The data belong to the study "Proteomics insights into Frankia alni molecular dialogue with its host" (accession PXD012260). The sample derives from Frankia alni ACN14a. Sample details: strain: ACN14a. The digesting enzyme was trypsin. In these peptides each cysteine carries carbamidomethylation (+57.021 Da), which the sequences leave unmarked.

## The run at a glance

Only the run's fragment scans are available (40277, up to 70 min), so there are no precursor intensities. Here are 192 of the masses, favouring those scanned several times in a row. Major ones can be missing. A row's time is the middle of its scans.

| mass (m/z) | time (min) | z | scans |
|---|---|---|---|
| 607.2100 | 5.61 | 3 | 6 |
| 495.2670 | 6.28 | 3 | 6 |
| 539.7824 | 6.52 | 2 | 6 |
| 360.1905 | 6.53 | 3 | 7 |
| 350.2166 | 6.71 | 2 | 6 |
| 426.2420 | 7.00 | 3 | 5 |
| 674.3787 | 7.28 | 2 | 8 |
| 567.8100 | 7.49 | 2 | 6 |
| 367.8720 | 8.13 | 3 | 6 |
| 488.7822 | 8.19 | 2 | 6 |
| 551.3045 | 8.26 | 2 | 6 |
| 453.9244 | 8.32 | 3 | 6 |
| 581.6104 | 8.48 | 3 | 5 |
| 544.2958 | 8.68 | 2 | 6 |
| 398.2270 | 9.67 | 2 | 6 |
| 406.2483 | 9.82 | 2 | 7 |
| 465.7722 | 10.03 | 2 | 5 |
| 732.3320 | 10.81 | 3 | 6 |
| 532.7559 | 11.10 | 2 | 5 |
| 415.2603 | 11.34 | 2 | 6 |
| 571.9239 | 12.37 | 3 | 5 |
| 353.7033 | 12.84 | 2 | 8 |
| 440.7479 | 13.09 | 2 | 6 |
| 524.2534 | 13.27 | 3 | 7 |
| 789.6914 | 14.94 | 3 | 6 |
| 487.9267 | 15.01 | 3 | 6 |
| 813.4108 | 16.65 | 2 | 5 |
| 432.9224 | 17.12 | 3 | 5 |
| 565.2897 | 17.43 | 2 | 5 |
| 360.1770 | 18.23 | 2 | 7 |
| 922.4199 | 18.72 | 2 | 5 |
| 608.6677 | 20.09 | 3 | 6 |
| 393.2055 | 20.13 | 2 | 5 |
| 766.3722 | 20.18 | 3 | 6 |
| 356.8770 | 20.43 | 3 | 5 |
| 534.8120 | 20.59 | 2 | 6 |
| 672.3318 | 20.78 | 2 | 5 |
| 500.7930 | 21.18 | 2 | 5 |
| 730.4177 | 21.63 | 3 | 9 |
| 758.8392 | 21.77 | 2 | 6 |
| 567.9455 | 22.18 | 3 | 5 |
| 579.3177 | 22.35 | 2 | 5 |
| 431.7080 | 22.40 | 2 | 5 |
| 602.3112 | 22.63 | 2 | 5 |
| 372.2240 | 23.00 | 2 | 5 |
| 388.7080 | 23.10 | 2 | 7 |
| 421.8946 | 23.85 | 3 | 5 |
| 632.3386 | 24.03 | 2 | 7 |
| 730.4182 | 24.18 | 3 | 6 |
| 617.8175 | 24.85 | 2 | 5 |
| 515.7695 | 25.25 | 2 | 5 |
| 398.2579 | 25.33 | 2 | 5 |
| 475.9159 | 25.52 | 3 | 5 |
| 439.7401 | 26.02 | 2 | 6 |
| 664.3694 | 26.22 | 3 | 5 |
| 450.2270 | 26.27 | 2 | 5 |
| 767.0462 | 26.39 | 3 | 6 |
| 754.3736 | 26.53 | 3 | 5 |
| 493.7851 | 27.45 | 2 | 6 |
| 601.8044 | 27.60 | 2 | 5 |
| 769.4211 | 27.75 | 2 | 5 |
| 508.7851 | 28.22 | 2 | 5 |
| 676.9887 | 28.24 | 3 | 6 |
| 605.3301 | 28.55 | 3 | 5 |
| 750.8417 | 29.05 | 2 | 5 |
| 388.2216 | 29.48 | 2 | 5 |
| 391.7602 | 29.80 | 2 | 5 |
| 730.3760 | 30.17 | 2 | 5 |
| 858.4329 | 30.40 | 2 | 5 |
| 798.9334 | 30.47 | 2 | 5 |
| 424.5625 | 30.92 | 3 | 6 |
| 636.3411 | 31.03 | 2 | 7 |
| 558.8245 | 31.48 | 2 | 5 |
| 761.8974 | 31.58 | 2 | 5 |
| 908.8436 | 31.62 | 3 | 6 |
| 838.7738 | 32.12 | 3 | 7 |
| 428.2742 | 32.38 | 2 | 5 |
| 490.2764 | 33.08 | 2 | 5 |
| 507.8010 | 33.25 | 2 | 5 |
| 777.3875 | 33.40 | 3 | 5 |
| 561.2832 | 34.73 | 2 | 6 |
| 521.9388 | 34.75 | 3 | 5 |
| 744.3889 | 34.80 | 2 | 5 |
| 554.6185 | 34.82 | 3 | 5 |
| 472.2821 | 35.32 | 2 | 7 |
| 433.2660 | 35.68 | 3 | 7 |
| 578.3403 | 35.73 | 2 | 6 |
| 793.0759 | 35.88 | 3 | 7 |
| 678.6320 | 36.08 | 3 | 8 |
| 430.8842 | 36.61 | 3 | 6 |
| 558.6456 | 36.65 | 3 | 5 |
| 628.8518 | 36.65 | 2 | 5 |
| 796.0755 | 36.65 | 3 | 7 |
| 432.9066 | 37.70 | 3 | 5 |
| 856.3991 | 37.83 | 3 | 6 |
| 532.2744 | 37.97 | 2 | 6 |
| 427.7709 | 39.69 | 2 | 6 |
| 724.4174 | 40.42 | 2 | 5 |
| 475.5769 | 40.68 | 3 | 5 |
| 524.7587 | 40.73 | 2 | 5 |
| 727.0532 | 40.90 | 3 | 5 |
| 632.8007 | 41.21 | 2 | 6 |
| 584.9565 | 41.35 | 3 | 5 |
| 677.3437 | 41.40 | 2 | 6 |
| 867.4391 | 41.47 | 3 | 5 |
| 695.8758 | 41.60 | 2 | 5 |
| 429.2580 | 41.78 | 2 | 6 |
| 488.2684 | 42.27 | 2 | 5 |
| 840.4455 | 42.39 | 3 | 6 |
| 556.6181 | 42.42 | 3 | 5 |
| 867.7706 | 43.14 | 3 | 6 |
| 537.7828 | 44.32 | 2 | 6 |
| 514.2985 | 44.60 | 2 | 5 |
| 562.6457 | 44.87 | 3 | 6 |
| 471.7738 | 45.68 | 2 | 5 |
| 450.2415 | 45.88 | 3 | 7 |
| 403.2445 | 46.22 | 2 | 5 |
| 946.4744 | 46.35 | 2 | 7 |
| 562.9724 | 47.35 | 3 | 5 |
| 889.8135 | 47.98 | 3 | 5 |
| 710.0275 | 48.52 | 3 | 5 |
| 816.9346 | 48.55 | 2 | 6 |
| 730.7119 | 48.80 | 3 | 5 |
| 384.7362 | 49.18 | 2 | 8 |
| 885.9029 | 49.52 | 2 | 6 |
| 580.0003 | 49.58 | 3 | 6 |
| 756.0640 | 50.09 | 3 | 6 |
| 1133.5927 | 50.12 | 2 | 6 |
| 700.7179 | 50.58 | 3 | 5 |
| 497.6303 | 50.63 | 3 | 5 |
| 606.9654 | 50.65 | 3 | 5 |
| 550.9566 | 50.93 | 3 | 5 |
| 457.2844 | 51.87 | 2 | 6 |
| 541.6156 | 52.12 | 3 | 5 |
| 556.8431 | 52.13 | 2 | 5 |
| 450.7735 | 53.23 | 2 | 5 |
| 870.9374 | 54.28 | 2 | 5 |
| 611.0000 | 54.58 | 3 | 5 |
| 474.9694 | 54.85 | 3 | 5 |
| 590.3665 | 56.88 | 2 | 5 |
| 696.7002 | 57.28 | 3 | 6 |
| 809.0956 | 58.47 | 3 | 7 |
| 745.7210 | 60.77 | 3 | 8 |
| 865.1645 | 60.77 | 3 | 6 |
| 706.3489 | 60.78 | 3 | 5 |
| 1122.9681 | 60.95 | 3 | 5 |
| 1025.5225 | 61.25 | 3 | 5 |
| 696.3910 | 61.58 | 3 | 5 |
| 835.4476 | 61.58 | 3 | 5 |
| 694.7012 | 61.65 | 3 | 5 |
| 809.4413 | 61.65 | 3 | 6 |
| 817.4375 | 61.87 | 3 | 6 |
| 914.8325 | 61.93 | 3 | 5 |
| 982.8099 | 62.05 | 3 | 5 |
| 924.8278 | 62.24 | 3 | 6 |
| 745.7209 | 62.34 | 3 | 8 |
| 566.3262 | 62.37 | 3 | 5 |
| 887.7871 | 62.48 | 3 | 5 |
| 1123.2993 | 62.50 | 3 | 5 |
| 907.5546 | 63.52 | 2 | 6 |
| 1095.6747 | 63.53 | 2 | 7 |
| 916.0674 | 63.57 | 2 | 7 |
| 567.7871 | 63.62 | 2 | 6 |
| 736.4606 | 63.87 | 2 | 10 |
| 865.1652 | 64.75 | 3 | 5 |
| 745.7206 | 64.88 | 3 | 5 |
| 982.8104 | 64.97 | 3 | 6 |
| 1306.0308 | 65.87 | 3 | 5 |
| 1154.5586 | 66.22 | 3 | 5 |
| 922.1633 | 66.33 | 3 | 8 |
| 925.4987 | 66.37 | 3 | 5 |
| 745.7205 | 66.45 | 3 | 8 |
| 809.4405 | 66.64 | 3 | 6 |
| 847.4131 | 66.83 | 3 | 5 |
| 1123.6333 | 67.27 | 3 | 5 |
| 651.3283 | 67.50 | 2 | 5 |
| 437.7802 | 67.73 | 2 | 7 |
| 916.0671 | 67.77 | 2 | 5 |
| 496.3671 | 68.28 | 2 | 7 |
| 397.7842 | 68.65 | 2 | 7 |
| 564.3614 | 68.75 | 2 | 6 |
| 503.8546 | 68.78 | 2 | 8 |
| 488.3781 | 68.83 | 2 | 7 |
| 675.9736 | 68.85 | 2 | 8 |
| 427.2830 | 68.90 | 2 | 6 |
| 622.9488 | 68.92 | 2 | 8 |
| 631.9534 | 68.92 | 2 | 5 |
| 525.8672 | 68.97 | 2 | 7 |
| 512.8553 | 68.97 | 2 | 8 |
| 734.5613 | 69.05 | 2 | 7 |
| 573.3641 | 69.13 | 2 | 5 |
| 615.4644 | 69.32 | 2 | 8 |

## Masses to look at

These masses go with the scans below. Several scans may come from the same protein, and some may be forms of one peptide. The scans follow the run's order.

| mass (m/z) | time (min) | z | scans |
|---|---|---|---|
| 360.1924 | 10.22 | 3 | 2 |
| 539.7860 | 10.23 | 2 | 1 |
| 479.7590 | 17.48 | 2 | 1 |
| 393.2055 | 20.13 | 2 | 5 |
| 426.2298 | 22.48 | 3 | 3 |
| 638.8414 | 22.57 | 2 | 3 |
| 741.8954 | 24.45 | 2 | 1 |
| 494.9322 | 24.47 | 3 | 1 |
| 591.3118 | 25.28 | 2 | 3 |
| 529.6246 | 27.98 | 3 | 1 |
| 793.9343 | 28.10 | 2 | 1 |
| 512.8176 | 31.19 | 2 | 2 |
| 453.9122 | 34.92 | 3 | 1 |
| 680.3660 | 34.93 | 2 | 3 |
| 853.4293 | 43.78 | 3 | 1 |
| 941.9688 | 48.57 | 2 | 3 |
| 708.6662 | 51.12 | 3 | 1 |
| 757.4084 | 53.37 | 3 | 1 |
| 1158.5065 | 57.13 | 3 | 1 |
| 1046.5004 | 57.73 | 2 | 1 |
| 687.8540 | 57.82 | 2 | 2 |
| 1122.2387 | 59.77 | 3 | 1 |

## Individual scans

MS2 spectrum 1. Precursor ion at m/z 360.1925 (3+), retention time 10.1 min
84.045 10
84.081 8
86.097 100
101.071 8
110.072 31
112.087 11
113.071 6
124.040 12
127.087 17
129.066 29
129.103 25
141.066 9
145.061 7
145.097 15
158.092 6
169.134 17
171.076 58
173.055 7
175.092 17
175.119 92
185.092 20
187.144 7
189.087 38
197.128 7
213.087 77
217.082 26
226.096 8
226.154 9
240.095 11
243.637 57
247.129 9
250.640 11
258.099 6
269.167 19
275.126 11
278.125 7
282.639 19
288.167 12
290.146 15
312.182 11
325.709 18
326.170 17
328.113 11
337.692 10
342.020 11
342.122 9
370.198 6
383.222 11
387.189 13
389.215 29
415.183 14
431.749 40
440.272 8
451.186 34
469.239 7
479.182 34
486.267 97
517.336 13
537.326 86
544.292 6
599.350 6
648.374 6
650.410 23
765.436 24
Explained peaks: 175.119 -> y1, 440.272 -> y3, 537.326 -> y4, 269.167 -> y4++, 650.410 -> y5, 325.709 -> y5++, 765.436 -> y6, 383.222 -> y6++, 431.749 -> y7++, 288.167 -> y7+++, 217.082 -> b2, 158.092 -> y1-NH3, 189.087 -> a2, 326.170 -> int. PDL, 328.113 -> int. DPD, 84.081 -> imm(K-NH3), 86.097 -> imm(L/I), 110.072 -> imm(H), 112.087 -> imm(R-NH3)
Shortlist: {"TDPDLPKHR": "99%"}
Protein: Acyl-CoA dehydrogenase (FRAAL0378, Q0RTP4)

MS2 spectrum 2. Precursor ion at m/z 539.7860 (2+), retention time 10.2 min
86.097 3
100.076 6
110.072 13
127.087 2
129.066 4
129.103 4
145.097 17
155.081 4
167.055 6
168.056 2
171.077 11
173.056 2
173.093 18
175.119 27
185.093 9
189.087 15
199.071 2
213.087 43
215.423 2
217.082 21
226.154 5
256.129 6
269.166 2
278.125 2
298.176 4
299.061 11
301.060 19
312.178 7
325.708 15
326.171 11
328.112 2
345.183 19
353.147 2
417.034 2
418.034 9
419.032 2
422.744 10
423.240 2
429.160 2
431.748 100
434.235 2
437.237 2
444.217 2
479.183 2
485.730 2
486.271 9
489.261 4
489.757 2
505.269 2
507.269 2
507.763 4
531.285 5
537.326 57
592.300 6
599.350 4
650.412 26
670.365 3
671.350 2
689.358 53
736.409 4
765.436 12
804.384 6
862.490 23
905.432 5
Same neutral mass as scan 1, at another charge and at about the same time. Shared peaks include scan 1's b2, y1, y4, y4++, y5, y5++, y6 and y7++.
Explained peaks: 175.119 -> y1, 312.178 -> y2, 537.326 -> y4, 269.166 -> y4++, 650.412 -> y5, 325.708 -> y5++, 765.436 -> y6, 862.490 -> y7, 431.748 -> y7++, 489.261 -> y8++, 217.082 -> b2, 429.160 -> b4, 422.744 -> y7-H2O++, 199.071 -> b2-H2O, 444.217 -> b8-NH3++, 189.087 -> a2, 185.093 -> int. DP-CO, 213.087 -> int. DP, 226.154 -> int. PK, 326.171 -> int. PDL, 328.112 -> int. DPD, 86.097 -> imm(L/I), 110.072 -> imm(H)
Shortlist: {"TDPDLPKHR": "99%"}
Protein: Acyl-CoA dehydrogenase (FRAAL0378, Q0RTP4)

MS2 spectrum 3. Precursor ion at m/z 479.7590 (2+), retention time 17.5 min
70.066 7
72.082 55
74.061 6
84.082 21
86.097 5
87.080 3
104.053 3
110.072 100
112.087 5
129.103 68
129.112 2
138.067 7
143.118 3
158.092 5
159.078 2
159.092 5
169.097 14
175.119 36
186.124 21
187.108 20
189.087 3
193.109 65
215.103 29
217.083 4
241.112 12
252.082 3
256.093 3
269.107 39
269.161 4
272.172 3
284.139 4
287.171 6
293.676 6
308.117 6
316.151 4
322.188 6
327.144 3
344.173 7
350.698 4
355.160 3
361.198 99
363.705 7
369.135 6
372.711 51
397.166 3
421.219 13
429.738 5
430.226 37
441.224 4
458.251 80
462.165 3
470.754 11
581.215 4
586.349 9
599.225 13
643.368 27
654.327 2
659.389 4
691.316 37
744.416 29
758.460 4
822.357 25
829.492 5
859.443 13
Explained peaks: 175.119 -> y1, 361.198 -> y2, 458.251 -> y3, 586.349 -> y4, 293.676 -> y4++, 643.368 -> y5, 322.188 -> y5++, 744.416 -> y6, 372.711 -> y6++, 859.443 -> y7, 430.226 -> y7++, 215.103 -> b2, 316.151 -> b3, 158.092 -> y1-NH3, 344.173 -> y2-NH3, 441.224 -> y3-NH3, 363.705 -> y6-H2O++, 421.219 -> y7-H2O++, 355.160 -> b4-H2O, 187.108 -> a2, 470.754 -> precursor-H2O++, 159.078 -> int. TG, 186.124 -> int. GK, 189.087 -> int. DT-CO, 217.083 -> int. DT, 269.161 -> int. TGK-H2O, 284.139 -> int. PW, 287.171 -> int. TGK, 70.066 -> imm(P), 72.082 -> imm(V), 74.061 -> imm(T), 84.082 -> imm(K-NH3), 112.087 -> imm(R-NH3), 129.112 -> imm(R), 159.092 -> imm(W)
Shortlist: {"VDTGKPWR": "99%"}
Protein: Acyl-CoA dehydrogenase (FRAAL0378, Q0RTP4)
Probably mixed in: HMGASDWR [z=2] - 269.107 -> b2, 397.166 -> b4, 599.225 -> b6, 691.316 -> y6, 822.357 -> y7

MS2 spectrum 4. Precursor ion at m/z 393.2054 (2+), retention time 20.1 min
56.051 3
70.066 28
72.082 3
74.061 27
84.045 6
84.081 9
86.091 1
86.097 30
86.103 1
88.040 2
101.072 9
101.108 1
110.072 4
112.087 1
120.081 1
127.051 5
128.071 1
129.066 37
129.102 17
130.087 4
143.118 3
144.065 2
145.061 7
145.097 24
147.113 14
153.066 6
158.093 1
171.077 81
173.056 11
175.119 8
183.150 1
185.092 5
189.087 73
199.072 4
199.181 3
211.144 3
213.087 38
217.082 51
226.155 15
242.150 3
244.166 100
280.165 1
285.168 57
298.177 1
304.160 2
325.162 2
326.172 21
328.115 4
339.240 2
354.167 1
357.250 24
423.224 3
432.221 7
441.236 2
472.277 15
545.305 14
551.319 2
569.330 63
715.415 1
Compared with scan 1, the neutral mass is about 293.16 Da lighter. The peaks in common include that scan's b2. Shifted by that mass, divided by the ion's charge: that scan's y3 to 147.113 (y1 here), y4 to 244.166 (y2 here), y5 to 357.250 (y3 here), y6 to 472.277 (y4 here), y7++ to 285.168 (y5++ here).
Explained peaks: 147.113 -> y1, 244.166 -> y2, 357.250 -> y3, 472.277 -> y4, 569.330 -> y5, 285.168 -> y5++, 217.082 -> b2, 129.102 -> y1-H2O, 130.087 -> y1-NH3, 226.155 -> y2-H2O, 339.240 -> y3-H2O, 551.319 -> y5-H2O, 199.072 -> b2-H2O, 74.061 -> a1, 189.087 -> a2, 183.150 -> int. LP-CO, 185.092 -> int. DP-CO, 211.144 -> int. LP, 213.087 -> int. DP, 326.172 -> int. PDL, 328.115 -> int. DPD, 423.224 -> int. PDLP, 70.066 -> imm(P), 84.081 -> imm(K-NH3), 86.097 -> imm(L/I), 88.040 -> imm(D), 101.108 -> imm(K)
Shortlist: {"TDPDLPK": "99%"}
Protein: Acyl-CoA dehydrogenase (FRAAL0378, Q0RTP4)

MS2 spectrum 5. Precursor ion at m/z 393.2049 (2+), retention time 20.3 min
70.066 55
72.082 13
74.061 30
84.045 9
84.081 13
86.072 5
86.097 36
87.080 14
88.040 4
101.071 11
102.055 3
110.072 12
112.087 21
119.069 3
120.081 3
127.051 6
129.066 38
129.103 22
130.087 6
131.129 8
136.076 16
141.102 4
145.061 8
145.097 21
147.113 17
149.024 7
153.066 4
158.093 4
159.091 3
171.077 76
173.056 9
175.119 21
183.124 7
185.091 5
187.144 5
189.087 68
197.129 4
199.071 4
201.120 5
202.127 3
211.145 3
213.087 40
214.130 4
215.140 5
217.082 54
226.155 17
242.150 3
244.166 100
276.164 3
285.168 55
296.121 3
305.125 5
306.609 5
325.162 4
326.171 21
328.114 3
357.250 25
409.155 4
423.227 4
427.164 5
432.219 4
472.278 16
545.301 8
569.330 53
The same precursor as scan 4 and at about the same time. Shared peaks include scan 4's b2, y1, y2, y3, y4, y5 and y5++.
Explained peaks: 147.113 -> y1, 244.166 -> y2, 357.250 -> y3, 472.278 -> y4, 569.330 -> y5, 285.168 -> y5++, 217.082 -> b2, 129.103 -> y1-H2O, 130.087 -> y1-NH3, 226.155 -> y2-H2O, 276.164 -> y5-H2O++, 199.071 -> b2-H2O, 296.121 -> b3-H2O, 74.061 -> a1, 189.087 -> a2, 185.091 -> int. DP-CO, 211.145 -> int. LP, 213.087 -> int. DP, 326.171 -> int. PDL, 328.114 -> int. DPD, 423.227 -> int. PDLP, 70.066 -> imm(P), 84.081 -> imm(K-NH3), 86.097 -> imm(L/I), 88.040 -> imm(D)
Shortlist: {"TDPDLPK": "99%"}
Protein: Acyl-CoA dehydrogenase (FRAAL0378, Q0RTP4)

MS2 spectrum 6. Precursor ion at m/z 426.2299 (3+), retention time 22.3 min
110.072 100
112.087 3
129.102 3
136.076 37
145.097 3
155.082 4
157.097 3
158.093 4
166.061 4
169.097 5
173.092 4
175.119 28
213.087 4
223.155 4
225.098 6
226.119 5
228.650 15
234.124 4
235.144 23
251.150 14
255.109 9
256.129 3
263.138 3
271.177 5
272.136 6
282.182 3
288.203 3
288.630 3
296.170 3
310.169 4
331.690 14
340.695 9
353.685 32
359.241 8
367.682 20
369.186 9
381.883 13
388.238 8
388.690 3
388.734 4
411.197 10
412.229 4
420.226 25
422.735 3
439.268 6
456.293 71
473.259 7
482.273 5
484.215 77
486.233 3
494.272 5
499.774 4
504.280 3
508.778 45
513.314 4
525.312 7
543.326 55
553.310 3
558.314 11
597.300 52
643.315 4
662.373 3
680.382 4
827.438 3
Explained peaks: 175.119 -> y1, 288.203 -> y2, 359.241 -> y3, 456.293 -> y4, 228.650 -> y4++, 543.326 -> y5, 680.382 -> y6, 340.695 -> y6++, 272.136 -> b2, 369.186 -> b3, 484.215 -> b4, 597.300 -> b5, 367.682 -> b6++, 411.197 -> b7++, 158.093 -> y1-NH3, 271.177 -> y2-NH3, 439.268 -> y4-NH3, 525.312 -> y5-H2O, 662.373 -> y6-H2O, 331.690 -> y6-H2O++, 494.272 -> y9-H2O++, 255.109 -> b2-NH3, 420.226 -> precursor-H2O+++, 169.097 -> int. PA, 213.087 -> int. PD, 223.155 -> int. LH-CO, 225.098 -> int. HS, 251.150 -> int. LH, 256.129 -> int. SPA, 282.182 -> int. PAL, 482.273 -> int. RPDL, 110.072 -> imm(H), 112.087 -> imm(R-NH3)
Shortlist: {"DRPDLHSPALR": "99%"}
Protein: Acyl-CoA dehydrogenase (FRAAL0378, Q0RTP4)

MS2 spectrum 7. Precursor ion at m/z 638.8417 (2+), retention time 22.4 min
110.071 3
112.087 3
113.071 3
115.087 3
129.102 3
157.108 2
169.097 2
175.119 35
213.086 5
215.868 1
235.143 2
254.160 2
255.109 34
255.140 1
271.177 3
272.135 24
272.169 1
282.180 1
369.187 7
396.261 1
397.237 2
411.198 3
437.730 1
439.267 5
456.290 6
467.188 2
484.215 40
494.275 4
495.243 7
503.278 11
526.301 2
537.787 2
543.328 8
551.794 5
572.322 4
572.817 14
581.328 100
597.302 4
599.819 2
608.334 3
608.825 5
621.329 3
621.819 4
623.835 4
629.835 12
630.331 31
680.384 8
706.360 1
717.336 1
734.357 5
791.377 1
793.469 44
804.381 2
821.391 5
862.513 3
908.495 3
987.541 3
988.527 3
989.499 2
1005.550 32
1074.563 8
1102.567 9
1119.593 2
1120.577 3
The same neutral mass as scan 6, at another charge and at about the same time. Recurring here: that scan's b3, b4, b5, b7++, y1, y4, y5 and y6.
Explained peaks: 175.119 -> y1, 456.290 -> y4, 543.328 -> y5, 272.169 -> y5++, 680.384 -> y6, 793.469 -> y7, 397.237 -> y7++, 908.495 -> y8, 1005.550 -> y9, 503.278 -> y9++, 581.328 -> y10++, 272.135 -> b2, 369.187 -> b3, 484.215 -> b4, 597.302 -> b5, 734.357 -> b6, 821.391 -> b7, 411.198 -> b7++, 495.243 -> b9++, 1102.567 -> b10, 157.108 -> y1-H2O, 271.177 -> y2-NH3, 439.267 -> y4-NH3, 526.301 -> y5-NH3, 987.541 -> y9-H2O, 988.527 -> y9-NH3, 494.275 -> y9-H2O++, 572.322 -> y10-H2O++, 572.817 -> y10-NH3++, 255.109 -> b2-NH3, 467.188 -> b4-NH3, 717.336 -> b6-NH3, 706.360 -> a6, 1074.563 -> a10, 629.835 -> precursor-H2O++, 630.331 -> precursor-NH3++, 169.097 -> int. PA, 213.086 -> int. PD, 254.160 -> int. RP, 282.180 -> int. PAL, 110.071 -> imm(H), 112.087 -> imm(R-NH3)
Shortlist: {"DRPDLHSPALR": "99%"}
Protein: Acyl-CoA dehydrogenase (FRAAL0378, Q0RTP4)

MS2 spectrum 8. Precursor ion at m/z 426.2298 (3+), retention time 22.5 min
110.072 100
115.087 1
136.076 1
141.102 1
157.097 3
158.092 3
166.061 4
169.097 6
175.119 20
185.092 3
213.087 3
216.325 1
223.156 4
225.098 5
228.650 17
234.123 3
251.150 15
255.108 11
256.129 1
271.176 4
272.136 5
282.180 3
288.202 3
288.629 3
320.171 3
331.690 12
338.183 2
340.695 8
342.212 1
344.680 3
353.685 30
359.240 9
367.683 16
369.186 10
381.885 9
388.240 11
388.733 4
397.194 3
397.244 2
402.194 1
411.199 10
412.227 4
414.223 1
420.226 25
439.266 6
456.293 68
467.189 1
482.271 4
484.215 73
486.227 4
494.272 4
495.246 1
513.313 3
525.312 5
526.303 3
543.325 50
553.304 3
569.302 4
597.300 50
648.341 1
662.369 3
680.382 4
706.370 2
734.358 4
The same precursor as scan 6 and at about the same time. Recurring here: that scan's y1, y2, y3, y4, y4++, y5, y6 and y6++.
Explained peaks: 175.119 -> y1, 288.202 -> y2, 359.240 -> y3, 456.293 -> y4, 228.650 -> y4++, 543.325 -> y5, 680.382 -> y6, 340.695 -> y6++, 272.136 -> b2, 369.186 -> b3, 484.215 -> b4, 597.300 -> b5, 734.358 -> b6, 367.683 -> b6++, 411.199 -> b7++, 495.246 -> b9++, 158.092 -> y1-NH3, 271.176 -> y2-NH3, 342.212 -> y3-NH3, 439.266 -> y4-NH3, 525.312 -> y5-H2O, 526.303 -> y5-NH3, 662.369 -> y6-H2O, 331.690 -> y6-H2O++, 494.272 -> y9-H2O++, 255.108 -> b2-NH3, 467.189 -> b4-NH3, 402.194 -> b7-H2O++, 569.302 -> a5, 420.226 -> precursor-H2O+++, 141.102 -> int. PA-CO, 157.097 -> int. SP-CO, 169.097 -> int. PA, 185.092 -> int. SP, 213.087 -> int. PD, 223.156 -> int. LH-CO, 225.098 -> int. HS, 251.150 -> int. LH, 256.129 -> int. SPA, 282.180 -> int. PAL, 320.171 -> int. LHS-H2O, 338.183 -> int. LHS, 482.271 -> int. RPDL, 110.072 -> imm(H)
Shortlist: {"DRPDLHSPALR": "99%"}
Protein: Acyl-CoA dehydrogenase (FRAAL0378, Q0RTP4)

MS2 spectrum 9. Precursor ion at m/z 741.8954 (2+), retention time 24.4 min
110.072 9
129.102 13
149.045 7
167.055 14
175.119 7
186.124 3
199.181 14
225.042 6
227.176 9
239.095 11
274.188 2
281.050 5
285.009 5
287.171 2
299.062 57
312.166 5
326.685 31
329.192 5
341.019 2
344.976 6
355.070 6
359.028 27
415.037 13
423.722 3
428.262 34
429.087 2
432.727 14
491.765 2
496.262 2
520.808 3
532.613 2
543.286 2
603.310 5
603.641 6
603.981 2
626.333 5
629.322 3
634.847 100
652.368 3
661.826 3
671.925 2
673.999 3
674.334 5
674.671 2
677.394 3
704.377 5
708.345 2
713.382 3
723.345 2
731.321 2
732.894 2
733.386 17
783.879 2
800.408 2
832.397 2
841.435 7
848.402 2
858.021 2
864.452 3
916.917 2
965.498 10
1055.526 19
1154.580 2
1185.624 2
Explained peaks: 329.192 -> y3, 428.262 -> y4, 543.286 -> y5, 491.765 -> y8++, 634.847 -> y11++, 1055.526 -> b9, 626.333 -> b11++, 704.377 -> b12++, 312.166 -> y3-NH3, 965.498 -> y8-NH3, 732.894 -> precursor-H2O++, 733.386 -> precursor-NH3++, 287.171 -> int. TGK
Shortlist: {"VDTGKPWRDVPRG": "99%"}
Protein: Acyl-CoA dehydrogenase (FRAAL0378, Q0RTP4)

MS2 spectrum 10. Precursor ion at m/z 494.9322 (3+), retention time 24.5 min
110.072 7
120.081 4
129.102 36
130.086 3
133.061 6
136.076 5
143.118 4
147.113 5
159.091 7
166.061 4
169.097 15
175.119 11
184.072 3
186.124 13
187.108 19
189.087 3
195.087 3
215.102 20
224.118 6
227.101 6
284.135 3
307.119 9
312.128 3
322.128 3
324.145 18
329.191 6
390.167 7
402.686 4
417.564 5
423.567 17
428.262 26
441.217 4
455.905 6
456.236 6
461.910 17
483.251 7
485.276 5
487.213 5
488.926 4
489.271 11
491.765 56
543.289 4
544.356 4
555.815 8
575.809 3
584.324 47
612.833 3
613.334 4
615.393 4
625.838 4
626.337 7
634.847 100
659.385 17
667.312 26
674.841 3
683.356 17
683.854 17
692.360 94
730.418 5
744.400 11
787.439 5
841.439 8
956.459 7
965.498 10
The same neutral mass as scan 9, in a different charge state and at about the same time. Recurring here: scan 9's y3, y4, y5, y8++ and y11++.
Explained peaks: 329.191 -> y3, 428.262 -> y4, 543.289 -> y5, 491.765 -> y8++, 555.815 -> y9++, 584.324 -> y10++, 634.847 -> y11++, 423.567 -> y11+++, 692.360 -> y12++, 461.910 -> y12+++, 215.102 -> b2, 965.498 -> y8-NH3, 575.809 -> y10-NH3++, 625.838 -> y11-H2O++, 683.356 -> y12-H2O++, 683.854 -> y12-NH3++, 483.251 -> b5-H2O, 187.108 -> a2, 488.926 -> precursor-H2O+++, 186.124 -> int. GK, 159.091 -> imm(W)
Shortlist: {"VDTGKPWRDVPRG": "99%"}
Protein: Acyl-CoA dehydrogenase (FRAAL0378, Q0RTP4)

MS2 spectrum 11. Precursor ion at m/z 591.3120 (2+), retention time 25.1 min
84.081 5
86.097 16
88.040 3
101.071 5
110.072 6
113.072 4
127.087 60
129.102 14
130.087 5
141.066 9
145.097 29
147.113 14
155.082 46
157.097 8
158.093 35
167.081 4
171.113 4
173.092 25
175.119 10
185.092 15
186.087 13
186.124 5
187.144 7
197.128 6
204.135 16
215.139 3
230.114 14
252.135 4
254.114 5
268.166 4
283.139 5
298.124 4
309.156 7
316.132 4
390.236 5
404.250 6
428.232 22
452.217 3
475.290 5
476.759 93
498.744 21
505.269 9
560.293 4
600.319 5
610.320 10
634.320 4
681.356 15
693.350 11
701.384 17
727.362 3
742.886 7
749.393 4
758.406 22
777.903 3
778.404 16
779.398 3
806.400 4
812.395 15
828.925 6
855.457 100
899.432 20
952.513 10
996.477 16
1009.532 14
Explained peaks: 147.113 -> y1, 204.135 -> y2, 404.250 -> y4, 475.290 -> y5, 701.384 -> y7, 758.406 -> y8, 855.457 -> y9, 428.232 -> y9++, 952.513 -> y10, 476.759 -> y10++, 1009.532 -> y11, 505.269 -> y11++, 173.092 -> b2, 230.114 -> b3, 129.102 -> y1-H2O, 130.087 -> y1-NH3, 186.124 -> y2-H2O, 155.082 -> b2-H2O, 309.156 -> b4-H2O, 145.097 -> a2, 171.113 -> int. IG, 252.135 -> int. GPP, 452.217 -> int. PGPEA, 84.081 -> imm(K-NH3), 86.097 -> imm(L/I)
Shortlist: {"TAGPPGPEASIGK": "99%"}
Protein: Acyl-CoA dehydrogenase (FRAAL0378, Q0RTP4)

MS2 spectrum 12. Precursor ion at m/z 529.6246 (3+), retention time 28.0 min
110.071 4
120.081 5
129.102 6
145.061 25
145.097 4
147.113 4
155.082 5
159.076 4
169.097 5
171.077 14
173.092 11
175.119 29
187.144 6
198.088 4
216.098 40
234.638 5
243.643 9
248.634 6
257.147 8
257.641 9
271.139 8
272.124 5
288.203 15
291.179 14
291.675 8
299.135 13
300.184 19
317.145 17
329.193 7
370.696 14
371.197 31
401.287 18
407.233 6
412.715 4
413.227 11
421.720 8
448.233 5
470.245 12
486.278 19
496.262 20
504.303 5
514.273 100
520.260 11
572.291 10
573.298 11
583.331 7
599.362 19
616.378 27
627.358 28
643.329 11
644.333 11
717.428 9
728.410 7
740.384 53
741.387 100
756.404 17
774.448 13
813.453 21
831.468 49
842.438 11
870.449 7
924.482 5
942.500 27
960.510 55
Explained peaks: 175.119 -> y1, 288.203 -> y2, 401.287 -> y3, 616.378 -> y5, 717.428 -> y6, 774.448 -> y7, 831.468 -> y8, 960.510 -> y9, 413.227 -> b4, 514.273 -> b5, 257.641 -> b5++, 627.358 -> b6, 756.404 -> b7, 870.449 -> b9, 813.453 -> y8-H2O, 407.233 -> y8-H2O++, 942.500 -> y9-H2O, 496.262 -> b5-H2O, 248.634 -> b5-H2O++, 486.278 -> a5, 599.362 -> a6, 728.410 -> a7, 159.076 -> int. GT, 198.088 -> int. NT-H2O, 216.098 -> int. NT, 299.135 -> int. TSQ-H2O, 317.145 -> int. TSQ
Shortlist: {"ARANTIEGGTSQILR": "99%"}
Protein: Acyl-CoA dehydrogenase (FRAAL0378, Q0RTP4)

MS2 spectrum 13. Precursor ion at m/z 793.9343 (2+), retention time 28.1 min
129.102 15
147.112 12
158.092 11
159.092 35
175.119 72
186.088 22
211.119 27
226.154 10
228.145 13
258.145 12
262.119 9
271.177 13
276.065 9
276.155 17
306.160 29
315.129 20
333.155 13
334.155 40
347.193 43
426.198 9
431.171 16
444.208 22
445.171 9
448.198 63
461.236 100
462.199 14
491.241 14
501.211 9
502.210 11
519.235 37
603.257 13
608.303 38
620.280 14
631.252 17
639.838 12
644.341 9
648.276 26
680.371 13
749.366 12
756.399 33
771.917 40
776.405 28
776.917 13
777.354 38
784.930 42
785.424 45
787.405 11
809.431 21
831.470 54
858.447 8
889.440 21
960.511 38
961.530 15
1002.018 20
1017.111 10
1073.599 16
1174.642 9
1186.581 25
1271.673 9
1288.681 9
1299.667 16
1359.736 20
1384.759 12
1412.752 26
The same neutral mass as scan 12, at another charge and at about the same time. Shared peaks include scan 12's b7, y1, y8 and y9.
Explained peaks: 175.119 -> y1, 831.470 -> y8, 960.511 -> y9, 1073.599 -> y10, 1174.642 -> y11, 1288.681 -> y12, 1359.736 -> y13, 680.371 -> y13++, 228.145 -> b2, 756.399 -> b7, 1186.581 -> b12, 1299.667 -> b13, 1412.752 -> b14, 158.092 -> y1-NH3, 271.177 -> y2-NH3, 211.119 -> b2-NH3, 1271.673 -> a13, 1384.759 -> a14, 784.930 -> precursor-H2O++, 785.424 -> precursor-NH3++
Shortlist: {"ARANTIEGGTSQILR": "99%"}
Protein: Acyl-CoA dehydrogenase (FRAAL0378, Q0RTP4)

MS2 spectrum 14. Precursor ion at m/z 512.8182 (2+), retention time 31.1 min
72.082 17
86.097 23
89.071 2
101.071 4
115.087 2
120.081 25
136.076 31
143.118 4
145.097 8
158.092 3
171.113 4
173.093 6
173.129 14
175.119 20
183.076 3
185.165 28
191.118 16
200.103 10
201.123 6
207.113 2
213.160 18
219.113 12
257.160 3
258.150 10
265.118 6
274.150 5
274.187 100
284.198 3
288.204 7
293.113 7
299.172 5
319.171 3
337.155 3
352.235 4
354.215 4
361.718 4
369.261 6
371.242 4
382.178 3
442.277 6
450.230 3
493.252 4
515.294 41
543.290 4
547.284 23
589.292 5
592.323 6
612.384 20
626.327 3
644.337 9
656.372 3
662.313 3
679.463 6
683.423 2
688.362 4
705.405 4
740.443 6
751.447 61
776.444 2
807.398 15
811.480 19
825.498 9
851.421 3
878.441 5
Explained peaks: 175.119 -> y1, 274.187 -> y2, 543.290 -> y5, 656.372 -> y6, 213.160 -> b2, 369.261 -> b3, 751.447 -> b7, 158.092 -> y1-NH3, 257.160 -> y2-NH3, 352.235 -> b3-NH3, 185.165 -> a2, 72.082 -> imm(V), 86.097 -> imm(L/I)
Shortlist: {"VLRLPGDVR": "99%"}
Protein: Acyl-CoA dehydrogenase (FRAAL0378, Q0RTP4)
Probably mixed in: LVAQVAAPVR [z=2] - 284.198 -> b3, 371.242 -> y3, 442.277 -> y4, 612.384 -> y6, 740.443 -> y7, 811.480 -> y8

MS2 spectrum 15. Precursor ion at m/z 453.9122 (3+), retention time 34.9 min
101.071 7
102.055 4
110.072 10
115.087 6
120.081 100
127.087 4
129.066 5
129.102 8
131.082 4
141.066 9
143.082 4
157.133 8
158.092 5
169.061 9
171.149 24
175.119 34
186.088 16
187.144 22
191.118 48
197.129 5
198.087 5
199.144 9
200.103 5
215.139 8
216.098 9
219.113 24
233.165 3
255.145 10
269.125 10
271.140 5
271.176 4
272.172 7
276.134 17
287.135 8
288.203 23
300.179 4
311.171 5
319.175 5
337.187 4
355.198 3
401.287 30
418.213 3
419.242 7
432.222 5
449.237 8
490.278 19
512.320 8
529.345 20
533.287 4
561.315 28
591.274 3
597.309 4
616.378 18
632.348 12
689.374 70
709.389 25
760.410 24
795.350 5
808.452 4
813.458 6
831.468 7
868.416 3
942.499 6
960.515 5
Relative to scan 12, the neutral mass is about 227.14 Da lighter. Shared peaks include that scan's y1, y2, y3, y5, y8 and y9. Moved by the same mass: scan 12's b4 to 186.088 (b2 here), b5 to 287.135 (b3 here).
Explained peaks: 175.119 -> y1, 288.203 -> y2, 401.287 -> y3, 529.345 -> y4, 616.378 -> y5, 831.468 -> y8, 960.515 -> y9, 186.088 -> b2, 287.135 -> b3, 271.176 -> y2-NH3, 512.320 -> y4-NH3, 300.179 -> y5-NH3++, 813.458 -> y8-H2O, 942.499 -> y9-H2O, 169.061 -> b2-NH3, 269.125 -> b3-H2O, 158.092 -> a2, 198.087 -> int. GGT-H2O, 216.098 -> int. GGT, 101.071 -> imm(Q), 102.055 -> imm(E)
Shortlist: {"ANTIEGGTSQILR": "99%"}
Protein: Acyl-CoA dehydrogenase (FRAAL0378, Q0RTP4)
Probably mixed in: FAGAAAFPR [z=2] - 219.113 -> b2, 272.172 -> y2, 276.134 -> b3, 419.242 -> y3, 490.278 -> y4, 561.315 -> y5, 632.348 -> y6, 689.374 -> y7, 760.410 -> y8

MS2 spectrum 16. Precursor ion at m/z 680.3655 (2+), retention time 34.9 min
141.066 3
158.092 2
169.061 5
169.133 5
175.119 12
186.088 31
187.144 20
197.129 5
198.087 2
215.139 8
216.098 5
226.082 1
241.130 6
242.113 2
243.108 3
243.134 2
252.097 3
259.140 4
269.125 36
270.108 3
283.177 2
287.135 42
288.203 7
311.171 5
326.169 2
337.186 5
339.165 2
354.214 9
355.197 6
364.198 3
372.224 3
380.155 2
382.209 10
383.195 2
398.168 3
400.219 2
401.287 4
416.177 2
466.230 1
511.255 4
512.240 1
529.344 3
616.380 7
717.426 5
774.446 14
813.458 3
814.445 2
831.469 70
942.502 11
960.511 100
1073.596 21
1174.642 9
The same neutral mass as scan 15, at another charge and at about the same time. The peaks in common include scan 15's b3, y1, y2, y3, y4, y5, y8 and y9.
Explained peaks: 175.119 -> y1, 288.203 -> y2, 401.287 -> y3, 529.344 -> y4, 616.380 -> y5, 717.426 -> y6, 774.446 -> y7, 831.469 -> y8, 960.511 -> y9, 1073.596 -> y10, 1174.642 -> y11, 186.088 -> b2, 287.135 -> b3, 400.219 -> b4, 813.458 -> y8-H2O, 814.445 -> y8-NH3, 942.502 -> y9-H2O, 169.061 -> b2-NH3, 269.125 -> b3-H2O, 270.108 -> b3-NH3, 382.209 -> b4-H2O, 383.195 -> b4-NH3, 511.255 -> b5-H2O, 512.240 -> b5-NH3, 158.092 -> a2, 259.140 -> a3, 372.224 -> a4, 187.144 -> int. TI-CO, 197.129 -> int. TI-H2O, 198.087 -> int. NT-H2O, 215.139 -> int. TI, 216.098 -> int. NT, 243.134 -> int. IE
Shortlist: {"ANTIEGGTSQILR": "99%"}
Protein: Acyl-CoA dehydrogenase (FRAAL0378, Q0RTP4)

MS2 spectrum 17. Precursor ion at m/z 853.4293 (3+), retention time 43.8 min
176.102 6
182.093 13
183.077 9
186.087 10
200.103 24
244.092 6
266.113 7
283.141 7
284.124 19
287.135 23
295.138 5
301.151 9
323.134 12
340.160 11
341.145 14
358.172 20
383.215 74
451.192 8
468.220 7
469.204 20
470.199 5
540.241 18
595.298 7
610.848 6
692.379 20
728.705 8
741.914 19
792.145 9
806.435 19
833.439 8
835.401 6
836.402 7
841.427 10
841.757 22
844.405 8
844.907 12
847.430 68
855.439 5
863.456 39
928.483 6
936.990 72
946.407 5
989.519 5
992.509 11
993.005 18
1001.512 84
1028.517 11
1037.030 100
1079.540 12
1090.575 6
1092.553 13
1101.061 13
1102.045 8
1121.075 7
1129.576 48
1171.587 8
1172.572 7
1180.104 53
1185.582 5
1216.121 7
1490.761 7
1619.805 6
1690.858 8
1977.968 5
Explained peaks: 383.215 -> y3, 595.298 -> y5, 610.848 -> y11++, 692.379 -> y12++, 741.914 -> y13++, 806.435 -> y14++, 863.456 -> y15++, 936.990 -> y16++, 1001.512 -> y17++, 1037.030 -> y18++, 1101.061 -> y19++, 1129.576 -> y20++, 1180.104 -> y21++, 200.103 -> b2, 301.151 -> b3, 358.172 -> b4, 833.439 -> y7-NH3, 1090.575 -> y10-NH3, 928.483 -> y16-NH3++, 992.509 -> y17-H2O++, 993.005 -> y17-NH3++, 1028.517 -> y18-NH3++, 1092.553 -> y19-NH3++, 1171.587 -> y21-NH3++, 182.093 -> b2-H2O, 183.077 -> b2-NH3, 283.141 -> b3-H2O, 284.124 -> b3-NH3, 340.160 -> b4-H2O, 341.145 -> b4-NH3, 468.220 -> b5-H2O, 469.204 -> b5-NH3, 540.241 -> b6-NH3, 1079.540 -> b20-H2O++, 847.430 -> precursor-H2O+++, 186.087 -> int. GQ, 244.092 -> int. NE, 287.135 -> int. TGQ
Shortlist: {"QATGQAEFNEVYLTGVRVPDAHR": "99%"}
Protein: Acyl-CoA dehydrogenase (FRAAL0378, Q0RTP4)

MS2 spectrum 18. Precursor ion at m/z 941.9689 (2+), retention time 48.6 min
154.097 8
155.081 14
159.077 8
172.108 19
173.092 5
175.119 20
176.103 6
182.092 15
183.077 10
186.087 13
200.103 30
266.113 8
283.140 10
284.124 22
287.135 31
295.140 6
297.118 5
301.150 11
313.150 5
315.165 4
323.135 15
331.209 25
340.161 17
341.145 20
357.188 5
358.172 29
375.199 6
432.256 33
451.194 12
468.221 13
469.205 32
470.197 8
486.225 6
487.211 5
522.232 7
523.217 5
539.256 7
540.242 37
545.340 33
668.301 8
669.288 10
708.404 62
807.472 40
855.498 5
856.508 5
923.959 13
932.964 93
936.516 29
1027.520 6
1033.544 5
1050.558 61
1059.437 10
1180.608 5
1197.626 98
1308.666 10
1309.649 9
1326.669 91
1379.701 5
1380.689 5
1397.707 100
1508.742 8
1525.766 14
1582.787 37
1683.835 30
Against scan 17, this peptide measures about 675.34 Da lighter. Recurring here: that scan's b2, b3 and b4.
Explained peaks: 175.119 -> y1, 331.209 -> y3, 432.256 -> y4, 545.340 -> y5, 708.404 -> y6, 807.472 -> y7, 936.516 -> y8, 1050.558 -> y9, 1197.626 -> y10, 1326.669 -> y11, 1397.707 -> y12, 1525.766 -> y13, 1582.787 -> y14, 1683.835 -> y15, 200.103 -> b2, 301.150 -> b3, 358.172 -> b4, 1180.608 -> y10-NH3, 1308.666 -> y11-H2O, 1309.649 -> y11-NH3, 1379.701 -> y12-H2O, 1380.689 -> y12-NH3, 1508.742 -> y13-NH3, 182.092 -> b2-H2O, 183.077 -> b2-NH3, 283.140 -> b3-H2O, 284.124 -> b3-NH3, 340.161 -> b4-H2O, 341.145 -> b4-NH3, 468.221 -> b5-H2O, 469.205 -> b5-NH3, 539.256 -> b6-H2O, 540.242 -> b6-NH3, 668.301 -> b7-H2O, 669.288 -> b7-NH3, 1059.437 -> b10-NH3, 172.108 -> a2, 932.964 -> precursor-H2O++, 155.081 -> int. AT-H2O, 159.077 -> int. TG, 173.092 -> int. AT, 186.087 -> int. GQ, 287.135 -> int. TGQ
Shortlist: {"QATGQAEFNEVYLTGVR": "99%"}
Protein: Acyl-CoA dehydrogenase (FRAAL0378, Q0RTP4)

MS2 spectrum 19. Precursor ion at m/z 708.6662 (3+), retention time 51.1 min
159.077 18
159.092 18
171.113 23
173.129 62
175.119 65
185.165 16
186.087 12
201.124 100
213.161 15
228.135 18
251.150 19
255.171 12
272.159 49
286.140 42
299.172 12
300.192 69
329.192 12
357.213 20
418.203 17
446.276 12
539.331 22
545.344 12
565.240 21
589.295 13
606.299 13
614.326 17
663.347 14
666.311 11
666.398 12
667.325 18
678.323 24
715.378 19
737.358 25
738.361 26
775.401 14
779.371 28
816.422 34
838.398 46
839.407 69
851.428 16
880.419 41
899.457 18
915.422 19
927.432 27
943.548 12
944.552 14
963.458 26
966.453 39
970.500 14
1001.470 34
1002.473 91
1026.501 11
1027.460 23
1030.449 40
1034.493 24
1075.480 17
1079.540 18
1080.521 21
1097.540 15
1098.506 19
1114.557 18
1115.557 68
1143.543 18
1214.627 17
Explained peaks: 175.119 -> y1, 418.203 -> y3, 565.240 -> y4, 678.323 -> y5, 779.371 -> y6, 880.419 -> y7, 1027.460 -> y8, 171.113 -> b2, 286.140 -> b3, 927.432 -> b9, 1026.501 -> b10, 1097.540 -> b11, 614.326 -> y5-CH4SO, 715.378 -> y6-CH4SO, 816.422 -> y7-CH4SO, 963.458 -> y8-CH4SO, 1034.493 -> y9-CH4SO, 1080.521 -> b11-NH3, 159.092 -> imm(W)
Shortlist: {"LGDVGQGWNVAM[+15.9949]TTLM[+15.9949]NER": "99%"}
Protein: Acyl-CoA dehydrogenase (FRAAL0378, Q0RTP4)
Probably mixed in: SLVLYTATFQDR [z=2] - 201.124 -> b2, 300.192 -> b3, 737.358 -> y6, 1001.470 -> y8, 1114.557 -> y9

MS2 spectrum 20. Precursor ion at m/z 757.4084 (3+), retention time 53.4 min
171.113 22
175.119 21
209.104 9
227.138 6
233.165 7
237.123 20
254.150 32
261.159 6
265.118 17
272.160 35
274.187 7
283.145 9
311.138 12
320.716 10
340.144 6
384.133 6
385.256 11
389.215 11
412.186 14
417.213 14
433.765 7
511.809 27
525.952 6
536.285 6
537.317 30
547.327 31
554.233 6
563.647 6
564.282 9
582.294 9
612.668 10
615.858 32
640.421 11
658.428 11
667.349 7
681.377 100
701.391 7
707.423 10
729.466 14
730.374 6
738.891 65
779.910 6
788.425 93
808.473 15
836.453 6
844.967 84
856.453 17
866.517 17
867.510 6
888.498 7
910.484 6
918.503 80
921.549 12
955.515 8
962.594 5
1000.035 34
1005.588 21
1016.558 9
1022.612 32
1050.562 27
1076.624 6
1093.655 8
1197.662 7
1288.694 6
Explained peaks: 175.119 -> y1, 385.256 -> y3, 640.421 -> y5, 320.716 -> y5++, 1022.612 -> y9, 511.809 -> y9++, 1093.655 -> y10, 547.327 -> y10++, 615.858 -> y11++, 681.377 -> y12++, 738.891 -> y13++, 788.425 -> y14++, 844.967 -> y15++, 918.503 -> y16++, 1000.035 -> y17++, 1050.562 -> y18++, 171.113 -> b2, 272.160 -> b3, 582.294 -> b5, 1005.588 -> y9-NH3, 1076.624 -> y10-NH3, 730.374 -> y13-NH3++, 779.910 -> y14-NH3++, 836.453 -> y15-NH3++, 254.150 -> b3-H2O, 417.213 -> b4-H2O, 564.282 -> b5-H2O, 209.104 -> int. HA, 233.165 -> int. FI-CO, 237.123 -> int. TY-CO, 261.159 -> int. FI, 265.118 -> int. TY, 283.145 -> int. YF-CO, 311.138 -> int. YF, 340.144 -> int. MHA, 384.133 -> int. DMH, 412.186 -> int. TYF
Shortlist: {"GLTYFIVDMHAPGVEVRPLR": "99%"}
Protein: Acyl-CoA dehydrogenase (FRAAL0378, Q0RTP4)
Probably mixed in: LGM[+15.9949]FELTGLPPAPR [z=2] - 537.317 -> y5, 707.423 -> y7, 808.473 -> y8, 921.549 -> y9, 1197.662 -> y11

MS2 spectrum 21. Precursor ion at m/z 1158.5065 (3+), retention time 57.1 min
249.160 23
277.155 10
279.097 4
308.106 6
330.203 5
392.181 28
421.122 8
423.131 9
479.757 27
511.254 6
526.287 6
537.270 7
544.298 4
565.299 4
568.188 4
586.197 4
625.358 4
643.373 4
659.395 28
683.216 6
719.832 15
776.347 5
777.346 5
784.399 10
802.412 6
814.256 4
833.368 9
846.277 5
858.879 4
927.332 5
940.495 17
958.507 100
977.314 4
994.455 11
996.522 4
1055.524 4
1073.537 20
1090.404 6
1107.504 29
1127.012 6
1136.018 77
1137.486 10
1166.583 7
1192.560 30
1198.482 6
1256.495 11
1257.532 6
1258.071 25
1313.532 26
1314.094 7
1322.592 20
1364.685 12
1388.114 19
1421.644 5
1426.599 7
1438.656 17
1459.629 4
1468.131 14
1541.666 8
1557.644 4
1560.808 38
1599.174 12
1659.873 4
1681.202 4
Explained peaks: 659.395 -> y5, 330.203 -> y5++, 958.507 -> y8, 479.757 -> y8++, 1073.537 -> y9, 537.270 -> y9++, 1438.656 -> y12, 719.832 -> y12++, 777.346 -> y13++, 858.879 -> y14++, 994.455 -> y17++, 1107.504 -> y19++, 1136.018 -> y20++, 1192.560 -> y21++, 1258.071 -> y22++, 1322.592 -> y23++, 1388.114 -> y24++, 1468.131 -> y25++, 1541.666 -> y26++, 1599.174 -> y27++, 277.155 -> b2, 392.181 -> b3, 1090.404 -> b8, 940.495 -> y8-H2O, 1055.524 -> y9-H2O, 1127.012 -> y20-H2O++, 1459.629 -> y25-NH3++, 249.160 -> a2, 279.097 -> int. YD, 308.106 -> int. FC, 421.122 -> int. CME, 423.131 -> int. DFC, 568.188 -> int. FCME, 586.197 -> int. YDFC
Shortlist: {"IYDFCMEMLGPEGTLYDSYDDPSDSLQRR": "99%"}
Protein: Acyl-CoA dehydrogenase (FRAAL0378, Q0RTP4)

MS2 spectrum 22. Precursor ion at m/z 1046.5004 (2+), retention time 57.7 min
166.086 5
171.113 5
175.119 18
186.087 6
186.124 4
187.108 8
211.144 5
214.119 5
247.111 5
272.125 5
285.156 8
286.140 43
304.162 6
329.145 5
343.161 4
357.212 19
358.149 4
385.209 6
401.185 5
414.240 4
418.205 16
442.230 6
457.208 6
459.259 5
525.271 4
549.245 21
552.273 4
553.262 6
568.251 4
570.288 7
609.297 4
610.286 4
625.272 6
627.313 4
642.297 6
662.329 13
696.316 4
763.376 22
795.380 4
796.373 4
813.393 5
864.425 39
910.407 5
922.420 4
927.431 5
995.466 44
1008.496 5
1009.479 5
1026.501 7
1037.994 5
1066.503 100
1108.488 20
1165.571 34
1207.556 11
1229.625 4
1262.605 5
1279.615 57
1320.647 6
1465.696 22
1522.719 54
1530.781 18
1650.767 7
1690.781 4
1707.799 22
Relative to scan 19, this peptide measures about 31.99 Da lighter. Recurring here: that scan's b2, b3, b9, b10, y1 and y3. Shifted by that mass: scan 19's y8 to 995.466.
Explained peaks: 175.119 -> y1, 304.162 -> y2, 418.205 -> y3, 549.245 -> y4, 662.329 -> y5, 763.376 -> y6, 864.425 -> y7, 995.466 -> y8, 1066.503 -> y9, 1165.571 -> y10, 1279.615 -> y11, 1465.696 -> y12, 1522.719 -> y13, 1650.767 -> y14, 1707.799 -> y15, 171.113 -> b2, 286.140 -> b3, 385.209 -> b4, 442.230 -> b5, 570.288 -> b6, 627.313 -> b7, 813.393 -> b8, 927.431 -> b9, 1026.501 -> b10, 1690.781 -> y15-NH3, 552.273 -> b6-H2O, 553.262 -> b6-NH3, 609.297 -> b7-H2O, 610.286 -> b7-NH3, 795.380 -> b8-H2O, 910.407 -> b9-NH3, 1008.496 -> b10-H2O, 1009.479 -> b10-NH3, 357.212 -> a4, 1037.994 -> precursor-NH3++, 186.087 -> int. GQ, 186.124 -> int. NV-CO, 214.119 -> int. NV, 272.125 -> int. GDV, 285.156 -> int. VGQ, 329.145 -> int. GDVG, 358.149 -> int. GWN
Shortlist: {"LGDVGQGWNVAMTTLMNER": "99%"}
Protein: Acyl-CoA dehydrogenase (FRAAL0378, Q0RTP4)

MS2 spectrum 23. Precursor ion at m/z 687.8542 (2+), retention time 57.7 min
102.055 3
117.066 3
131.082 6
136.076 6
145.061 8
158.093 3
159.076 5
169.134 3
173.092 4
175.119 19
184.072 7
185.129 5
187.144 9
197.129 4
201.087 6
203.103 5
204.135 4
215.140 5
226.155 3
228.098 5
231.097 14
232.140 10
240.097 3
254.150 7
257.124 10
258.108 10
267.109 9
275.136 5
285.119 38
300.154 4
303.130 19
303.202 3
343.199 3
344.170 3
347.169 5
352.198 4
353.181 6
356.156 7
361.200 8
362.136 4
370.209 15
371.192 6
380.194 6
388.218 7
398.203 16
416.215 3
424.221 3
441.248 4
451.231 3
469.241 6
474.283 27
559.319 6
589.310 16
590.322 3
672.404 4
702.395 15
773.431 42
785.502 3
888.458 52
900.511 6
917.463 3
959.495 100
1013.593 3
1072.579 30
Explained peaks: 175.119 -> y1, 361.200 -> y2, 474.283 -> y3, 589.310 -> y4, 702.395 -> y5, 773.431 -> y6, 888.458 -> y7, 959.495 -> y8, 1072.579 -> y9, 145.061 -> b2, 303.130 -> b4, 416.215 -> b5, 158.093 -> y1-NH3, 344.170 -> y2-NH3, 184.072 -> b3-H2O, 285.119 -> b4-H2O, 398.203 -> b5-H2O, 469.241 -> b6-H2O, 117.066 -> a2, 275.136 -> a4, 388.218 -> a5, 131.082 -> int. GT-CO, 159.076 -> int. GT, 185.129 -> int. IA, 187.144 -> int. TI-CO, 197.129 -> int. TI-H2O, 215.140 -> int. TI, 258.108 -> int. ADA, 300.154 -> int. IAD, 343.199 -> int. GTIA, 371.192 -> int. IADA
Shortlist: {"GSGTIADALDLWR": "99%"}
Protein: Acyl-CoA dehydrogenase (FRAAL0378, Q0RTP4)
Probably mixed in: TEMLDLIVIDGR [z=2] - 231.097 -> b2, 232.140 -> y2, 347.169 -> y3, 362.136 -> b3, 559.319 -> y5, 672.404 -> y6, 900.511 -> y8, 1013.593 -> y9

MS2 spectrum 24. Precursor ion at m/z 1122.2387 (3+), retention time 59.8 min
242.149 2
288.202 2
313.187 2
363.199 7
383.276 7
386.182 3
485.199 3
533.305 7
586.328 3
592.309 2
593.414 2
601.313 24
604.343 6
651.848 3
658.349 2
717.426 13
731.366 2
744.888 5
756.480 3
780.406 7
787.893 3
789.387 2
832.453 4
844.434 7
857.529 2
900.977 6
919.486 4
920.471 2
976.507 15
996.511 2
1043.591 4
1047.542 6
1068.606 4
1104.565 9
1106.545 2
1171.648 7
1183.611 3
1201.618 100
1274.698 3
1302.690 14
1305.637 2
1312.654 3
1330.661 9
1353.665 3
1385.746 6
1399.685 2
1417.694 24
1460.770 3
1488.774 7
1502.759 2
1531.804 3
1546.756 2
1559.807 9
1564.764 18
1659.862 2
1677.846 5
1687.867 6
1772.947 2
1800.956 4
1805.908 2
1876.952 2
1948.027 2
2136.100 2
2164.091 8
Explained peaks: 363.199 -> y3, 533.305 -> y5, 604.343 -> y6, 717.426 -> y7, 832.453 -> y8, 919.486 -> y9, 976.507 -> y10, 1047.542 -> y11, 1104.565 -> y12, 1201.618 -> y13, 601.313 -> y13++, 1330.661 -> y14, 1417.694 -> y15, 1564.764 -> y16, 1677.846 -> y17, 1805.908 -> y18, 1876.952 -> y19, 383.276 -> b3, 593.414 -> b5, 756.480 -> b6, 857.529 -> b7, 1043.591 -> b9, 1171.648 -> b10, 586.328 -> b10++, 1302.690 -> b11, 651.848 -> b11++, 1488.774 -> b12, 744.888 -> b12++, 1559.807 -> b13, 780.406 -> b13++, 1687.867 -> b14, 844.434 -> b14++, 1800.956 -> b15, 900.977 -> b15++, 1948.027 -> b16, 2164.091 -> b18, 1183.611 -> y13-H2O, 592.309 -> y13-H2O++, 1312.654 -> y14-H2O, 1399.685 -> y15-H2O, 1546.756 -> y16-H2O, 288.202 -> b5-H2O++, 1274.698 -> a11, 1460.770 -> a12, 1531.804 -> a13, 1659.862 -> a14, 1772.947 -> a15, 2136.100 -> a18, 242.149 -> int. QL, 313.187 -> int. AQL, 386.182 -> int. WAQ, 485.199 -> int. PGAGSD
Shortlist: {"LLRPLYTGEQMWAQLFSEPGAGSDLAGLSTR": "99%"}
Protein: Acyl-CoA dehydrogenase (FRAAL0378, Q0RTP4)

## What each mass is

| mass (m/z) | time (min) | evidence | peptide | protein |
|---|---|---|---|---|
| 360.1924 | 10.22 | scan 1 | TDPDLPKHR | Acyl-CoA dehydrogenase (Q0RTP4) |
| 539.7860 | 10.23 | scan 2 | TDPDLPKHR | Acyl-CoA dehydrogenase (Q0RTP4) |
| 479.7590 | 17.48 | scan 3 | VDTGKPWR | Acyl-CoA dehydrogenase (Q0RTP4) |
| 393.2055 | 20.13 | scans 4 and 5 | TDPDLPK | Acyl-CoA dehydrogenase (Q0RTP4) |
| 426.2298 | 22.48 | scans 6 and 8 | DRPDLHSPALR | Acyl-CoA dehydrogenase (Q0RTP4) |
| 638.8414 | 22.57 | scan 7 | DRPDLHSPALR | Acyl-CoA dehydrogenase (Q0RTP4) |
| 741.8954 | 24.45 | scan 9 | VDTGKPWRDVPRG | Acyl-CoA dehydrogenase (Q0RTP4) |
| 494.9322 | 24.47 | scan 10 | VDTGKPWRDVPRG | Acyl-CoA dehydrogenase (Q0RTP4) |
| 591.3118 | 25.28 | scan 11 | TAGPPGPEASIGK | Acyl-CoA dehydrogenase (Q0RTP4) |
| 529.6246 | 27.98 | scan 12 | ARANTIEGGTSQILR | Acyl-CoA dehydrogenase (Q0RTP4) |
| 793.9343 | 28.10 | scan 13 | ARANTIEGGTSQILR | Acyl-CoA dehydrogenase (Q0RTP4) |
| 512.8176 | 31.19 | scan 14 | VLRLPGDVR | Acyl-CoA dehydrogenase (Q0RTP4) |
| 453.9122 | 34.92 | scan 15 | ANTIEGGTSQILR | Acyl-CoA dehydrogenase (Q0RTP4) |
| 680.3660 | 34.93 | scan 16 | ANTIEGGTSQILR | Acyl-CoA dehydrogenase (Q0RTP4) |
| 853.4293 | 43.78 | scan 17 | QATGQAEFNEVYLTGVRVPDAHR | Acyl-CoA dehydrogenase (Q0RTP4) |
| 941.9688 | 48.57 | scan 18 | QATGQAEFNEVYLTGVR | Acyl-CoA dehydrogenase (Q0RTP4) |
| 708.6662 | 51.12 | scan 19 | LGDVGQGWNVAM[+15.9949]TTLM[+15.9949]NER | Acyl-CoA dehydrogenase (Q0RTP4) |
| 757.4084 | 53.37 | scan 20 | GLTYFIVDMHAPGVEVRPLR | Acyl-CoA dehydrogenase (Q0RTP4) |
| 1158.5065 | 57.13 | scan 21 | IYDFCMEMLGPEGTLYDSYDDPSDSLQRR | Acyl-CoA dehydrogenase (Q0RTP4) |
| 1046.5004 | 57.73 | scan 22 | LGDVGQGWNVAMTTLMNER | Acyl-CoA dehydrogenase (Q0RTP4) |
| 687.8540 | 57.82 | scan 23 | GSGTIADALDLWR | Acyl-CoA dehydrogenase (Q0RTP4) |
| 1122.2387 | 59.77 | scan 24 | LLRPLYTGEQMWAQLFSEPGAGSDLAGLSTR | Acyl-CoA dehydrogenase (Q0RTP4) |

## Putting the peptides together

- Scans 1, 2, 3, 4, 5, 6, 7, 8, 9, 10, 11, 12, 13, 14, 15, 16, 17, 18, 19, 20, 21, 22, 23 and 24: 16 peptides of Acyl-CoA dehydrogenase (FRAAL0378, Q0RTP4). These scans cover residues 85-115, 147-217, 228-251, 276-288, 298-326, 330-344 and 351-372 of its 372 residues.